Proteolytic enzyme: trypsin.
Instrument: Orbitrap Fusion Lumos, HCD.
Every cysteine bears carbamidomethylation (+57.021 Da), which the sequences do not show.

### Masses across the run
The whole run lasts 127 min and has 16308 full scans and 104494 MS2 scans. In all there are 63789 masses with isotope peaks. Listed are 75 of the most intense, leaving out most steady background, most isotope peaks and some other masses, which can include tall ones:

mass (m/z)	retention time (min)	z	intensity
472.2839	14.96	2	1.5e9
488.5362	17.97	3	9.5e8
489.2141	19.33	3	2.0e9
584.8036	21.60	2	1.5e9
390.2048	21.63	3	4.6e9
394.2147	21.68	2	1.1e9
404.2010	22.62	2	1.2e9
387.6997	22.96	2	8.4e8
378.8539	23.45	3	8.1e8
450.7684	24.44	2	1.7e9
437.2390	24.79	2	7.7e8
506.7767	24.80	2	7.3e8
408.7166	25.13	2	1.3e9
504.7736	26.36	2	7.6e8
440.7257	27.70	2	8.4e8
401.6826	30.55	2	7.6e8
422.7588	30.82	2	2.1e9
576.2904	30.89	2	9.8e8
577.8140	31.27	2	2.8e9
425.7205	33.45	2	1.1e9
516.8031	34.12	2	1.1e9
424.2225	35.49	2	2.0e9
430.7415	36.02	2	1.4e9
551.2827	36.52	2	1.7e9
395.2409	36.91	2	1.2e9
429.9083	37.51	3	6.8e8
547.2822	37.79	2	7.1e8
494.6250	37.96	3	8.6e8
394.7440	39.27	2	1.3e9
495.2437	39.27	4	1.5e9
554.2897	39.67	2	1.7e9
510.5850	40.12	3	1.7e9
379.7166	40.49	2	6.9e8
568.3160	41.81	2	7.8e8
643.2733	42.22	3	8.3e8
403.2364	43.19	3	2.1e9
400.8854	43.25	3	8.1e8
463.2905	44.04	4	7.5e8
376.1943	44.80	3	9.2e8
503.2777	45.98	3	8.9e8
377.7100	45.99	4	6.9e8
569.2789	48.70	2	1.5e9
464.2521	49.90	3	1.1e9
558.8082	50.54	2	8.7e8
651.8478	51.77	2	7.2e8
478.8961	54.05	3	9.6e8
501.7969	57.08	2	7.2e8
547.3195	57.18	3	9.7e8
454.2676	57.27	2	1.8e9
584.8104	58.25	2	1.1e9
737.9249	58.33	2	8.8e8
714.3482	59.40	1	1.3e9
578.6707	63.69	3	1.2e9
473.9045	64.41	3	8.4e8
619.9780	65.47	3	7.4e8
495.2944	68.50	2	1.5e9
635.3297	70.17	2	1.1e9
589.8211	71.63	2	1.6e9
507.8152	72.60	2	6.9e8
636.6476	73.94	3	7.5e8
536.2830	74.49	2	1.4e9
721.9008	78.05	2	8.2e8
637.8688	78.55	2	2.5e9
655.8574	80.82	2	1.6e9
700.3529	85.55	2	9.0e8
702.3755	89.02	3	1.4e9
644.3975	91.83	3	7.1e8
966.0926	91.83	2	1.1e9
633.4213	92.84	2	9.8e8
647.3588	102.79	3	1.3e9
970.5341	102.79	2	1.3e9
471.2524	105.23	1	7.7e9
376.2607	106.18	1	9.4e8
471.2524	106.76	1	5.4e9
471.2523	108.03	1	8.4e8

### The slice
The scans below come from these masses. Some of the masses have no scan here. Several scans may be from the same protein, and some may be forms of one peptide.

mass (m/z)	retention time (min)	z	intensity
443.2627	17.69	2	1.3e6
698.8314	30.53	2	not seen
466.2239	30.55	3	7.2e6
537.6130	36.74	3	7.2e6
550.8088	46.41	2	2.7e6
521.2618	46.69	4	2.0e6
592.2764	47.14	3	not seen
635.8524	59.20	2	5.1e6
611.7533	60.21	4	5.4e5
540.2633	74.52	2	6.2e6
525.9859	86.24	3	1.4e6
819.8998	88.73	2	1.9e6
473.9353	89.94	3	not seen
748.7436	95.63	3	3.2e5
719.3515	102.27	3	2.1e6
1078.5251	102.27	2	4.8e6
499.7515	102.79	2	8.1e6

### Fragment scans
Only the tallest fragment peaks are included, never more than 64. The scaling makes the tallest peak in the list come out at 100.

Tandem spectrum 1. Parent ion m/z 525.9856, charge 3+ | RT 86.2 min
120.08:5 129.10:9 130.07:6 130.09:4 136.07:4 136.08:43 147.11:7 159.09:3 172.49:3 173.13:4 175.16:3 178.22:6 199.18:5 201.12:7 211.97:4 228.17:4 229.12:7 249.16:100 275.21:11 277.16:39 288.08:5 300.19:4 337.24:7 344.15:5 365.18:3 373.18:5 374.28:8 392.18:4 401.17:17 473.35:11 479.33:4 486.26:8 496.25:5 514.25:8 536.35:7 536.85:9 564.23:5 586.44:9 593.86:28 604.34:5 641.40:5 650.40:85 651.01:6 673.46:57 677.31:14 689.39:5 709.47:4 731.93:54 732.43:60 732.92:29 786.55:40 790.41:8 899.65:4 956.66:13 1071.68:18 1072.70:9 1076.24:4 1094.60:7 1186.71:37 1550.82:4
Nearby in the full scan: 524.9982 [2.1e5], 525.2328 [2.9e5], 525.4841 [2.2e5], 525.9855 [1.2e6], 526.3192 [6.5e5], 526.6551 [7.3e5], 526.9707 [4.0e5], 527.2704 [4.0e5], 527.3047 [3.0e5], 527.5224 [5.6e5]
Matched peaks:
  147.11 y(1) +K
  275.21 y(2) +K
  374.28 y(3) +V
  473.35 y(4) +V
  586.44 y(5) +L
  673.46 y(6) +S
  337.24 y(6)++
  786.55 y(7) +I
  899.65 y(8) +L
  956.66 y(9) +G
  1071.68 y(10) +D
  536.35 y(10)++
  1186.71 y(11) +D
  593.86 y(11)++
  650.40 y(12)++ +I
  731.93 y(13)++ +Y
  277.16 b(2) +IY
  677.31 b(6)
  790.41 b(7) +L
  129.10 y(1)-H2O
  130.09 y(1)-NH3
  641.40 y(12)-H2O++
  249.16 a(2)
  173.13 IS-CO internal
  201.12 IS internal
  228.17 VK internal
  229.12 ID internal
  288.08 DDG internal
  300.19 SLV internal
  344.15 IDD internal
  392.18 YID internal
  401.17 IDDG internal
  136.08 Y immonium
  536.85 y(10)++ M+1
  732.43 y(13)++ M+1
Assignment: IYIDDGLISLVVKK
Match confidence: near certain, 99%

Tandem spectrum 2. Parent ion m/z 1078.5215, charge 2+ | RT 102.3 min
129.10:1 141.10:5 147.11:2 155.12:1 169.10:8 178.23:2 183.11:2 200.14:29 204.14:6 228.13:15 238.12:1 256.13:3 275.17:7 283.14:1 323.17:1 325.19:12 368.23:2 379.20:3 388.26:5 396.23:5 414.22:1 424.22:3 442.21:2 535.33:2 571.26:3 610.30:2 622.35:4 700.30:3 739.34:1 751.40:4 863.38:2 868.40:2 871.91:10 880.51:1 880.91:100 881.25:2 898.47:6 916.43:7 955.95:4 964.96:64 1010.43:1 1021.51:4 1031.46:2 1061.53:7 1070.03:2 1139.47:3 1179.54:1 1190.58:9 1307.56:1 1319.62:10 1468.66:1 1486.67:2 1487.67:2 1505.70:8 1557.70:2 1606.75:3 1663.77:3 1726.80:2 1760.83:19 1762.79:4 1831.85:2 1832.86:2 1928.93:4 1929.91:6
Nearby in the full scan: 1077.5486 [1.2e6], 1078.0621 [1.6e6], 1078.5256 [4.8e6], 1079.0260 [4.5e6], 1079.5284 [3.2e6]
Matched peaks:
  147.11 y(1) +K
  204.14 y(2) +G
  275.17 y(3) +A
  388.26 y(4) +L
  535.33 y(5) +F
  622.35 y(6) +S
  751.40 y(7) +E
  898.47 y(8) +F
  1061.53 y(9) +Y
  1190.58 y(10) +E
  1319.62 y(11) +E
  1505.70 y(12) +W
  1606.75 y(13) +T
  1663.77 y(14) +G
  1760.83 y(15) +P
  880.91 y(15)++
  1831.85 y(16) +A
  916.43 y(16)++
  1928.93 y(17) +P
  964.96 y(17)++
  1021.51 y(18)++ +L
  228.13 b(2) +NL
  325.19 b(3) +P
  396.23 b(4) +A
  129.10 y(1)-H2O
  871.91 y(15)-H2O++
  955.95 y(17)-H2O++
  379.20 b(4)-NH3
  200.14 a(2)
  368.23 a(4)
  141.10 PA-CO internal
  169.10 PA internal
  238.12 PGT-H2O internal
  256.13 PGT internal
  323.17 PAPG internal
  424.22 PAPGT internal
  442.21 PGTW internal
  571.26 PGTWE internal
  610.30 PAPGTW internal
  700.30 PGTWEE internal
  1832.86 y(16) M+1
Assignment: NLPAPGTWEEYFESFLAGK
Match confidence: near certain, 99%

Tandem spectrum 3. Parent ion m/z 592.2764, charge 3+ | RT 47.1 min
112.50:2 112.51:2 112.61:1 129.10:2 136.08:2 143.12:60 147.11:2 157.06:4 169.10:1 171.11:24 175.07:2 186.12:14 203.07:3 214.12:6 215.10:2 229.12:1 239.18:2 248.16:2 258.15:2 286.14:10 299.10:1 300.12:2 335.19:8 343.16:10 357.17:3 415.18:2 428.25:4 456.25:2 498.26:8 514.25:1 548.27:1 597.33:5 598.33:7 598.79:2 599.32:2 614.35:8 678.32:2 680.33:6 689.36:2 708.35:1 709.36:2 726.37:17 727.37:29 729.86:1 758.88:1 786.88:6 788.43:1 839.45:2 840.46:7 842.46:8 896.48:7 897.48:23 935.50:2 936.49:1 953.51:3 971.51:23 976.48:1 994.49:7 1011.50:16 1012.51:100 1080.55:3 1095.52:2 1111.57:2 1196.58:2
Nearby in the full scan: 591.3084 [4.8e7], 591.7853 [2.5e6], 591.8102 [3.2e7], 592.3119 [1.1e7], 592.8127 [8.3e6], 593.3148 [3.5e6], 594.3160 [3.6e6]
Matched peaks:
  147.11 y(1) +K
  689.36 y(6)
  788.43 y(7) +V
  935.50 y(8) +F
  1095.52 y(9) +C
  548.27 y(9)++
  1196.58 y(10) +T
  598.79 y(10)++
  680.33 y(11)++ +Y
  729.86 y(12)++ +V
  786.88 y(14)++ +GG
  203.07 b(2) +SD
  129.10 y(1)-H2O
  186.12 y(2)-H2O
  299.10 b(4)-H2O
  175.07 a(2)
  136.08 Y immonium
Assignment: SDGGVYTCFVENNKGK
Match confidence: very likely, 90%
Probable second peptide in the scan: AVDGIEVYSTK, charge 2, m/z 591.31; its peaks: b(2) 171.11, y(2) 248.16, b(3) 286.14, y(3) 335.19, b(4) 343.16, b(5) 456.25, y(4) 498.26, y(5) 597.33, y(6) 726.37, y(7) 839.45, y(8) 896.48, y(9) 1011.50

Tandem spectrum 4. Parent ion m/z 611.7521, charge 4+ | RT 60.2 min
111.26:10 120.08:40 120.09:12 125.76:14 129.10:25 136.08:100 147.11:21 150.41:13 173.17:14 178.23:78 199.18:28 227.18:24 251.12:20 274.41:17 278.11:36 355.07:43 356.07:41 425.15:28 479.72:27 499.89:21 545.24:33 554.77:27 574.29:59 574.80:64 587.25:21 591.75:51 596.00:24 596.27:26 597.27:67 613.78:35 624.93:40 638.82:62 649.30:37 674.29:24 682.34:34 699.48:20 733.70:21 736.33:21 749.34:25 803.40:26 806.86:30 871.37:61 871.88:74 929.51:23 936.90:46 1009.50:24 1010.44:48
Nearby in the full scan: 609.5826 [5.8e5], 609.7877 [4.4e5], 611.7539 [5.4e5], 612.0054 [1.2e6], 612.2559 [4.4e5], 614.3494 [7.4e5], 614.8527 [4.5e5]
Matched peaks:
  596.27 y(4)
  545.24 y(9)++
  613.78 y(10)++ +H
  649.30 y(11)++ +A
  749.34 y(13)++ +AE
  499.89 y(13)+++
  806.86 y(14)++ +D
  871.37 y(15)++ +E
  936.90 y(16)++ +M
  624.93 y(16)+++
  1010.44 y(17)++ +F
  278.11 b(2) +YN
  425.15 b(3) +M[Oxidation]
  120.08 F immonium
  136.08 Y immonium
  871.88 y(15)++ M+1
Assignment: YNM[Oxidation]FMEDAEAHGIGEHNFCR
Match confidence: near certain, 98%

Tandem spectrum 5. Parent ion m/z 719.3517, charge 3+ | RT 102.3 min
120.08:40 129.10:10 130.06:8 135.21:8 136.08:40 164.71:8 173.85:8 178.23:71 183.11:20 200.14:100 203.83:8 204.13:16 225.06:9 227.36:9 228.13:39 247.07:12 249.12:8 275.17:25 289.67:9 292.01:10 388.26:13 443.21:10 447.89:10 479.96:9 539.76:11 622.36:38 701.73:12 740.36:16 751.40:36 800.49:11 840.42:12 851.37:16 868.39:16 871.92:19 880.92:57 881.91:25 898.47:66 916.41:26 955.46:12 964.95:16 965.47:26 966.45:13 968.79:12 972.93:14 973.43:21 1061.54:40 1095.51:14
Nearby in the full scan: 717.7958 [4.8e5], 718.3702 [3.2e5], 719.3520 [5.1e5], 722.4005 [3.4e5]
The same neutral mass as scan 2, at another charge and at about the same time. Recurring here: scan 2's y(3), y(4), y(6), y(7), y(8), y(9), y(15)++ and y(17)++.
Matched peaks:
  204.13 y(2) +GK
  275.17 y(3) +A
  388.26 y(4) +L
  622.36 y(6) +SF
  751.40 y(7) +E
  898.47 y(8) +F
  1061.54 y(9) +Y
  880.92 y(15)++
  964.95 y(17)++ +PA
  228.13 b(2) +NL
  966.45 b(9)
  1095.51 b(10) +E
  129.10 y(1)-H2O
  871.92 y(15)-H2O++
  200.14 a(2)
  120.08 F immonium
  136.08 Y immonium
Assignment: NLPAPGTWEEYFESFLAGK
Match confidence: near certain, 99%

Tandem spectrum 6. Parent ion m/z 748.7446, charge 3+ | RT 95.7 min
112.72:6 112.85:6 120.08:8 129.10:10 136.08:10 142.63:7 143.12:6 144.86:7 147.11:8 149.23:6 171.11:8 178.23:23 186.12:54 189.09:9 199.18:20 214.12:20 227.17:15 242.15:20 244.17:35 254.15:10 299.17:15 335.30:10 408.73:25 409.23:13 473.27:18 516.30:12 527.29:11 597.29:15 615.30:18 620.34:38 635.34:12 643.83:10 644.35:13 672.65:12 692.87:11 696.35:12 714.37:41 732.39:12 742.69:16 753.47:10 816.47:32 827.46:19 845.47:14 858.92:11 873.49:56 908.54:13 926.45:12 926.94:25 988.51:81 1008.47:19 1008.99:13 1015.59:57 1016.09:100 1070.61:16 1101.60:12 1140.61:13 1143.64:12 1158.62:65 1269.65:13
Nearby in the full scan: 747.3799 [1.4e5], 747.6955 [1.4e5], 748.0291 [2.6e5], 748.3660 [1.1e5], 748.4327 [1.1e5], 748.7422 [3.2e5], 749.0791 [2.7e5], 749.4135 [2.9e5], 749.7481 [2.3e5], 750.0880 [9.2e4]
Matched peaks:
  147.11 y(1) +K
  244.17 y(2) +P
  473.27 y(4) +TQ
  620.34 y(5) +F
  816.47 y(7) +PV
  408.73 y(7)++
  873.49 y(8) +G
  988.51 y(9) +D
  1101.60 y(10) +L
  1158.62 y(11) +G
  643.83 y(12)++ +Q
  189.09 b(2) +ST
  732.39 b(7)
  845.47 b(8) +I
  1143.64 b(11) +LQG
  129.10 y(1)-H2O
  1140.61 y(11)-H2O
  1269.65 y(12)-NH3
  615.30 b(6)-H2O
  714.37 b(7)-H2O
  827.46 b(8)-H2O
  143.12 GL-CO internal
  171.11 GL internal
  199.18 IL-CO internal
  227.17 IL internal
  242.15 LQ internal
  299.17 LQG internal
  120.08 F immonium
Assignment: STTELTVILQGLDGPVFTQPK
Match confidence: near certain, 99%

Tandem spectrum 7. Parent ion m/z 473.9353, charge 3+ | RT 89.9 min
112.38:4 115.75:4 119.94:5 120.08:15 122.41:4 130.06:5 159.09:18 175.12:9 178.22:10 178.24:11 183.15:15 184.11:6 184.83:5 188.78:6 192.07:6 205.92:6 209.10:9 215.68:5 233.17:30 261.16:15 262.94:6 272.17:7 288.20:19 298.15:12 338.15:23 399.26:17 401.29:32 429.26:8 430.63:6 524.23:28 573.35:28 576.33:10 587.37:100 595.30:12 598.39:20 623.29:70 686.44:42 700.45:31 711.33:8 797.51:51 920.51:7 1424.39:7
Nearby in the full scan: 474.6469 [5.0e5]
Matched peaks:
  175.12 y(1) +R
  288.20 y(2) +L
  401.29 y(3) +L
  587.37 y(4) +W
  700.45 y(5) +L
  797.51 y(6) +P
  399.26 y(6)++
  209.10 b(2) +AH
  338.15 b(3) +E
  524.23 b(4) +W
  623.29 b(5) +V
  595.30 a(5)
  159.09 W immonium
Assignment: AHEWVPLWLLR
Match confidence: near certain, 99%

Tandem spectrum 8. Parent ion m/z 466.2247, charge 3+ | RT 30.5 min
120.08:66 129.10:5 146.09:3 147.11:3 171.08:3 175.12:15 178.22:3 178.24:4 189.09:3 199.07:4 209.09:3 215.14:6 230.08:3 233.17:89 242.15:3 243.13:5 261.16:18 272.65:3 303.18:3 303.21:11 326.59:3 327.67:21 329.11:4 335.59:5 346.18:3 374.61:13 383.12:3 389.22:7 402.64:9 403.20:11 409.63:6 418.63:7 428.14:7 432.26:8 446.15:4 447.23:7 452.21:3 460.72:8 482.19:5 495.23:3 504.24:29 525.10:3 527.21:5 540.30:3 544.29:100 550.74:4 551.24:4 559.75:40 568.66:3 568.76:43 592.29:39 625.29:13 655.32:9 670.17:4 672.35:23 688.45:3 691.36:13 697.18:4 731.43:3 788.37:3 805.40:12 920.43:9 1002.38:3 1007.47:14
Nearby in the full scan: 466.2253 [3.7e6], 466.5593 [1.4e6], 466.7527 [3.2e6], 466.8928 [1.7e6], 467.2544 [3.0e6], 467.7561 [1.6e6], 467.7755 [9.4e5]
Matched peaks:
  175.12 y(1) +R
  303.21 y(2) +K
  432.26 y(3) +E
  592.29 y(4) +C
  691.36 y(5) +V
  346.18 y(5)++
  805.40 y(6) +N
  403.20 y(6)++
  920.43 y(7) +D
  460.72 y(7)++
  1007.47 y(8) +S
  504.24 y(8)++
  568.76 y(9)++ +E
  625.29 y(10)++ +I
  261.16 b(2) +FI
  788.37 y(6)-NH3
  452.21 y(7)-NH3++
  495.23 y(8)-H2O++
  559.75 y(9)-H2O++
  233.17 a(2)
  215.14 IE-CO internal
  230.08 DN internal
  243.13 IE internal
  120.08 F immonium
Assignment: FIESDNVCEKR
Match confidence: near certain, 99%

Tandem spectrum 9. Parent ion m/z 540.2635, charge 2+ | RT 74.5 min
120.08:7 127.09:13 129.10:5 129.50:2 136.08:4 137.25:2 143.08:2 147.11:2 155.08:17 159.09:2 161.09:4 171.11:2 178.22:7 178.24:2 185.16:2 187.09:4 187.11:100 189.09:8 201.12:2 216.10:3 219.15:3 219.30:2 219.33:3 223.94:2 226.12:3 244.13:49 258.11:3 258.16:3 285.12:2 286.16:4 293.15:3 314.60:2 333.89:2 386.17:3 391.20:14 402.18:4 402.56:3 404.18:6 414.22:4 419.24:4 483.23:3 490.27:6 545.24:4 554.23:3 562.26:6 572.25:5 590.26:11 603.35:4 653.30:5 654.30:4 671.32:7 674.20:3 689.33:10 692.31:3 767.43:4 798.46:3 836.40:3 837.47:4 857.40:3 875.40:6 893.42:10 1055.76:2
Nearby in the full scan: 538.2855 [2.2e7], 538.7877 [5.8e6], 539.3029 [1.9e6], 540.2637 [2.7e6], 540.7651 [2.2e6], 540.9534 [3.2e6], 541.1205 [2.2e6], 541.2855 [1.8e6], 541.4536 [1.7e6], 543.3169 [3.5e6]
Matched peaks:
  187.11 y(2) +PA
  244.13 y(3) +G
  391.20 y(4) +F
  490.27 y(5) +V
  189.09 b(2) +TS
  404.18 b(4) +SQ
  590.26 b(5) +W
  689.33 b(6) +V
  836.40 b(7) +F
  893.42 b(8) +G
  386.17 b(4)-H2O
  572.25 b(5)-H2O
  671.32 b(6)-H2O
  875.40 b(8)-H2O
  161.09 a(2)
  562.26 a(5)
  127.09 GP-CO internal
  155.08 GP internal
  216.10 SQ internal
  258.16 WV-CO internal
  286.16 WV internal
  402.18 SQW internal
  414.22 QWV internal
  120.08 F immonium
  159.09 W immonium
Assignment: TSSQWVFGPA
Match confidence: near certain, 99%

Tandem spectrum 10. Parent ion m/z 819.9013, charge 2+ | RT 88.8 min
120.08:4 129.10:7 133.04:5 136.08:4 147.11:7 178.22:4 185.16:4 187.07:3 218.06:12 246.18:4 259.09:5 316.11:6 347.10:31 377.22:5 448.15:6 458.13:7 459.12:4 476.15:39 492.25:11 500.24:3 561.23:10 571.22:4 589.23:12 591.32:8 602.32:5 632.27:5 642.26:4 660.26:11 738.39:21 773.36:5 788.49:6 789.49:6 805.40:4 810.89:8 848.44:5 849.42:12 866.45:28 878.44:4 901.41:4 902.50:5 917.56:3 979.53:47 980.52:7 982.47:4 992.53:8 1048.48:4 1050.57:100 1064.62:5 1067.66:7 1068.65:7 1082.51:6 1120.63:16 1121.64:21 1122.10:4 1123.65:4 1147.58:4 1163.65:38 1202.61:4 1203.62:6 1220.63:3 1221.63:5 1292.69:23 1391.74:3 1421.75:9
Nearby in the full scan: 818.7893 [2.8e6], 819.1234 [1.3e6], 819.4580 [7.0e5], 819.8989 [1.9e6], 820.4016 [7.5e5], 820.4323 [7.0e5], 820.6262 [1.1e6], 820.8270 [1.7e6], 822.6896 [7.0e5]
Matched peaks:
  147.11 y(1) +K
  246.18 y(2) +V
  377.22 y(3) +M
  492.25 y(4) +D
  591.32 y(5) +V
  738.39 y(6) +F
  866.45 y(7) +Q
  979.53 y(8) +L
  1050.57 y(9) +A
  1163.65 y(10) +I
  1292.69 y(11) +E
  1421.75 y(12) +E
  218.06 b(2) +CG
  347.10 b(3) +E
  476.15 b(4) +E
  589.23 b(5) +I
  660.26 b(6) +A
  773.36 b(7) +L
  901.41 b(8) +Q
  1048.48 b(9) +F
  129.10 y(1)-H2O
  848.44 y(7)-H2O
  849.42 y(7)-NH3
  458.13 b(4)-H2O
  571.22 b(5)-H2O
  642.26 b(6)-H2O
  133.04 a(1)
  448.15 a(4)
  632.27 a(6)
  810.89 prec-H2O++
  187.07 GE internal
  259.09 EE internal
  316.11 GEE internal
  120.08 F immonium
Assignment: CGEEIALQFVDMVK
Match confidence: near certain, 99%

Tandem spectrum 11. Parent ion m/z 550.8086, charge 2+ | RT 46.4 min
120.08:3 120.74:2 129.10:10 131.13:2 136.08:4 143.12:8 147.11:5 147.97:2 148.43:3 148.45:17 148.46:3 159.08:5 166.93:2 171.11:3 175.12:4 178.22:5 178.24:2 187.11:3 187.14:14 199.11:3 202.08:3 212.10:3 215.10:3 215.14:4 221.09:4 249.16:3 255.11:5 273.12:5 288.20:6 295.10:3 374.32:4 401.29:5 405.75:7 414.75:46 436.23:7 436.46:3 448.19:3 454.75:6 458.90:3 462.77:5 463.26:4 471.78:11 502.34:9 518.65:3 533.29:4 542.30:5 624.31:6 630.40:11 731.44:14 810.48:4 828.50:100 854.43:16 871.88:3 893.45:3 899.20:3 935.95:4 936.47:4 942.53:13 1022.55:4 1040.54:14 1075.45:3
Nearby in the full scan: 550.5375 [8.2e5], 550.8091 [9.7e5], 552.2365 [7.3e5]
Matched peaks:
  175.12 y(1) +R
  288.20 y(2) +L
  401.29 y(3) +L
  502.34 y(4) +T
  630.40 y(5) +Q
  731.44 y(6) +T
  828.50 y(7) +P
  414.75 y(7)++
  942.53 y(8) +N
  471.78 y(8)++
  159.08 b(2) +AS
  273.12 b(3) +N
  810.48 y(7)-H2O
  405.75 y(7)-H2O++
  462.77 y(8)-H2O++
  463.26 y(8)-NH3++
  255.11 b(3)-H2O
  542.30 prec-NH3++
  171.11 PT-CO internal
  187.14 TL-CO internal
  199.11 PT internal
  202.08 SN internal
  212.10 NP internal
  215.14 TL internal
Assignment: ASNPTQTLLR
Match confidence: near certain, 99%

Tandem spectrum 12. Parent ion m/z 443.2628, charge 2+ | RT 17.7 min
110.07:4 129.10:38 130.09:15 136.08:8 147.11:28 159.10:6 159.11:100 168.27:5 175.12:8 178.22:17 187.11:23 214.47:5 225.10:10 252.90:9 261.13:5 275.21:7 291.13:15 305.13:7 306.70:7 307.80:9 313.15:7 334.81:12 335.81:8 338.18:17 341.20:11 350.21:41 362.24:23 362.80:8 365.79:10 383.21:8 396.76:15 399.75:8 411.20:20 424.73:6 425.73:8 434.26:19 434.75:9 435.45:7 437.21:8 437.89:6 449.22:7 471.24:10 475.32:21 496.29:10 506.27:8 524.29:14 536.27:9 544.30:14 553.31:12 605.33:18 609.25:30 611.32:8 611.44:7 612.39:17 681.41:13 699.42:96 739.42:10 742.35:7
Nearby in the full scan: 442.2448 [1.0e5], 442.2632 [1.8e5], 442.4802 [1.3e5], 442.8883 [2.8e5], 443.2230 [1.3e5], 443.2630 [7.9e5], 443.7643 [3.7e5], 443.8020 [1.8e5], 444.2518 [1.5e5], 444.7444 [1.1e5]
Matched peaks:
  147.11 y(1) +K
  275.21 y(2) +K
  362.24 y(3) +S
  475.32 y(4) +I
  612.39 y(5) +H
  306.70 y(5)++
  699.42 y(6) +S
  350.21 y(6)++
  399.75 y(7)++ +V
  187.11 b(2) +SV
  411.20 b(4) +SH
  524.29 b(5) +I
  611.32 b(6) +S
  739.42 b(7) +K
  129.10 y(1)-H2O
  130.09 y(1)-NH3
  681.41 y(6)-H2O
  341.20 y(6)-H2O++
  506.27 b(5)-H2O
  159.11 a(2)
  383.21 a(4)
  496.29 a(5)
  434.26 prec-H2O++
  434.75 prec-NH3++
  225.10 SH internal
  338.18 SHI internal
  110.07 H immonium
Assignment: SVSHISKK
Match confidence: near certain, 99%

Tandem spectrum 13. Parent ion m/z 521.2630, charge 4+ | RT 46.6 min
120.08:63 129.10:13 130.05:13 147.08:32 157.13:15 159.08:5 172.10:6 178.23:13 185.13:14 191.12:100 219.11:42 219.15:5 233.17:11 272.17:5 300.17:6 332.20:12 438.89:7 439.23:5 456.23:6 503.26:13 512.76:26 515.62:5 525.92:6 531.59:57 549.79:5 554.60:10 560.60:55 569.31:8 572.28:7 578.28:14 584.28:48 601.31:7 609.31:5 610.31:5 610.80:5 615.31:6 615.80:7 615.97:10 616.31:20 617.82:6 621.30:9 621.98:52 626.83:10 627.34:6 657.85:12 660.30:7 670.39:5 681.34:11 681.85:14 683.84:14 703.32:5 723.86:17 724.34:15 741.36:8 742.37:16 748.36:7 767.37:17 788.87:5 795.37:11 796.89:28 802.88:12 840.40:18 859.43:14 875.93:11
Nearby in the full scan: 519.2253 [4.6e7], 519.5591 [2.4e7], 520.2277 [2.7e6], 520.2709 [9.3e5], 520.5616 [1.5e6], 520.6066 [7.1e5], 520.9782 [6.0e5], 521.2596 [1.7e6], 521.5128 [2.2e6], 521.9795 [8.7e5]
Matched peaks:
  147.08 y(1) +Q
  503.26 y(5)
  549.79 y(10)++
  615.31 y(11)++ +M
  683.84 y(12)++ +H
  456.23 y(12)+++
  748.36 y(13)++ +E
  796.89 y(14)++ +P
  531.59 y(14)+++
  840.40 y(15)++ +S
  560.60 y(15)+++
  621.98 y(17)+++ +LA
  219.11 b(2) +AF
  332.20 b(3) +L
  875.93 b(16)++
  584.28 b(16)+++
  130.05 y(1)-NH3
  569.31 b(6)-H2O
  191.12 a(2)
  157.13 LA-CO internal
  159.08 AS internal
  185.13 LA internal
  300.17 NGK internal
  120.08 F immonium
  615.80 y(11)++ M+1
Assignment: AFLASPEHMNRPIN[Deamidated]GNGKQ
Match confidence: very likely, 85%
Other contenders: AFLASPEHMN[Deamidated]RPINGNGKQ, long shot, 10%

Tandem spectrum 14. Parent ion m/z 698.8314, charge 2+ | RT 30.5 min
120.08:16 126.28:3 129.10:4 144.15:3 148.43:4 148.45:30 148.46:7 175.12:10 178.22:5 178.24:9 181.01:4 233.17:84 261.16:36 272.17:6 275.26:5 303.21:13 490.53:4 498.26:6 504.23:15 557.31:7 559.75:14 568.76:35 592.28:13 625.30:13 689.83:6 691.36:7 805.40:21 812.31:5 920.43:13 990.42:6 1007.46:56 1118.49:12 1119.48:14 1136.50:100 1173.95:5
Same neutral mass as scan 8, in a different charge state and at about the same time. Shared peaks include scan 8's y(4), y(5), y(6), y(7), y(8), y(8)++, y(9)++ and y(10)++.
Matched peaks:
  175.12 y(1) +R
  303.21 y(2) +K
  592.28 y(4) +CE
  691.36 y(5) +V
  805.40 y(6) +N
  920.43 y(7) +D
  1007.46 y(8) +S
  504.23 y(8)++
  1136.50 y(9) +E
  568.76 y(9)++
  625.30 y(10)++ +I
  261.16 b(2) +FI
  1118.49 y(9)-H2O
  1119.48 y(9)-NH3
  559.75 y(9)-H2O++
  233.17 a(2)
  689.83 prec-H2O++
  120.08 F immonium
Assignment: FIESDNVCEKR
Match confidence: near certain, 99%

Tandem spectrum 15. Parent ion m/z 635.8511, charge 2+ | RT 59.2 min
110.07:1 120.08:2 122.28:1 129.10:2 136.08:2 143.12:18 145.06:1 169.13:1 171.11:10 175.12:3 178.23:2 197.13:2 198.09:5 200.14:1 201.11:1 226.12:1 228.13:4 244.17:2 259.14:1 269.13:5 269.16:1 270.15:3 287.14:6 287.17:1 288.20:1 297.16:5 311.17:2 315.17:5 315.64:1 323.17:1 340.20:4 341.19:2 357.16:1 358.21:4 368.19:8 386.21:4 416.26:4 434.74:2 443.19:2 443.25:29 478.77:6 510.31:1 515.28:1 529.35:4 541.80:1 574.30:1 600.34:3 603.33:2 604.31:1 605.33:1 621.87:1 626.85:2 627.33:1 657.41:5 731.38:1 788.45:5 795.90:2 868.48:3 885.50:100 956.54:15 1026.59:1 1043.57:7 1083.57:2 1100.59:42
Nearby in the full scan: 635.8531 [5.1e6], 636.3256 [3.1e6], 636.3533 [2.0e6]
Matched peaks:
  175.12 y(1) +R
  288.20 y(2) +L
  416.26 y(3) +Q
  529.35 y(4) +L
  657.41 y(5) +Q
  788.45 y(6) +M
  885.50 y(7) +P
  443.25 y(7)++
  956.54 y(8) +A
  478.77 y(8)++
  1043.57 y(9) +S
  1100.59 y(10) +G
  600.34 y(11)++ +V
  171.11 b(2) +AV
  228.13 b(3) +G
  315.17 b(4) +S
  386.21 b(5) +A
  868.48 y(7)-NH3
  434.74 y(7)-NH3++
  1083.57 y(10)-NH3
  541.80 y(10)-H2O++
  297.16 b(4)-H2O
  368.19 b(5)-H2O
  143.12 a(2)
  200.14 a(3)
  287.17 a(4)
  358.21 a(5)
  626.85 prec-H2O++
  627.33 prec-NH3++
  145.06 GS internal
  357.16 PMQ internal
Assignment: AVGSAPMQLQLR
Match confidence: near certain, 99%

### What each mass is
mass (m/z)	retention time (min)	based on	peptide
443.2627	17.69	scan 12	SVSHISKK
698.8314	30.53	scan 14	FIESDNVCEKR
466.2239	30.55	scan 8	FIESDNVCEKR
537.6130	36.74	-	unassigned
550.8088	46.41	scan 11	ASNPTQTLLR
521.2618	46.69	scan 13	AFLASPEHMNRPIN[Deamidated]GNGKQ (site uncertain)
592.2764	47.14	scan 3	SDGGVYTCFVENNKGK
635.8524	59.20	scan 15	AVGSAPMQLQLR
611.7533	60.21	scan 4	YNM[Oxidation]FMEDAEAHGIGEHNFCR
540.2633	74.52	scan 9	TSSQWVFGPA
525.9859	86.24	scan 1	IYIDDGLISLVVKK
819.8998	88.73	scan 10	CGEEIALQFVDMVK
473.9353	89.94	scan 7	AHEWVPLWLLR
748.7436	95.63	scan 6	STTELTVILQGLDGPVFTQPK
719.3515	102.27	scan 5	NLPAPGTWEEYFESFLAGK
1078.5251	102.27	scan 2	NLPAPGTWEEYFESFLAGK
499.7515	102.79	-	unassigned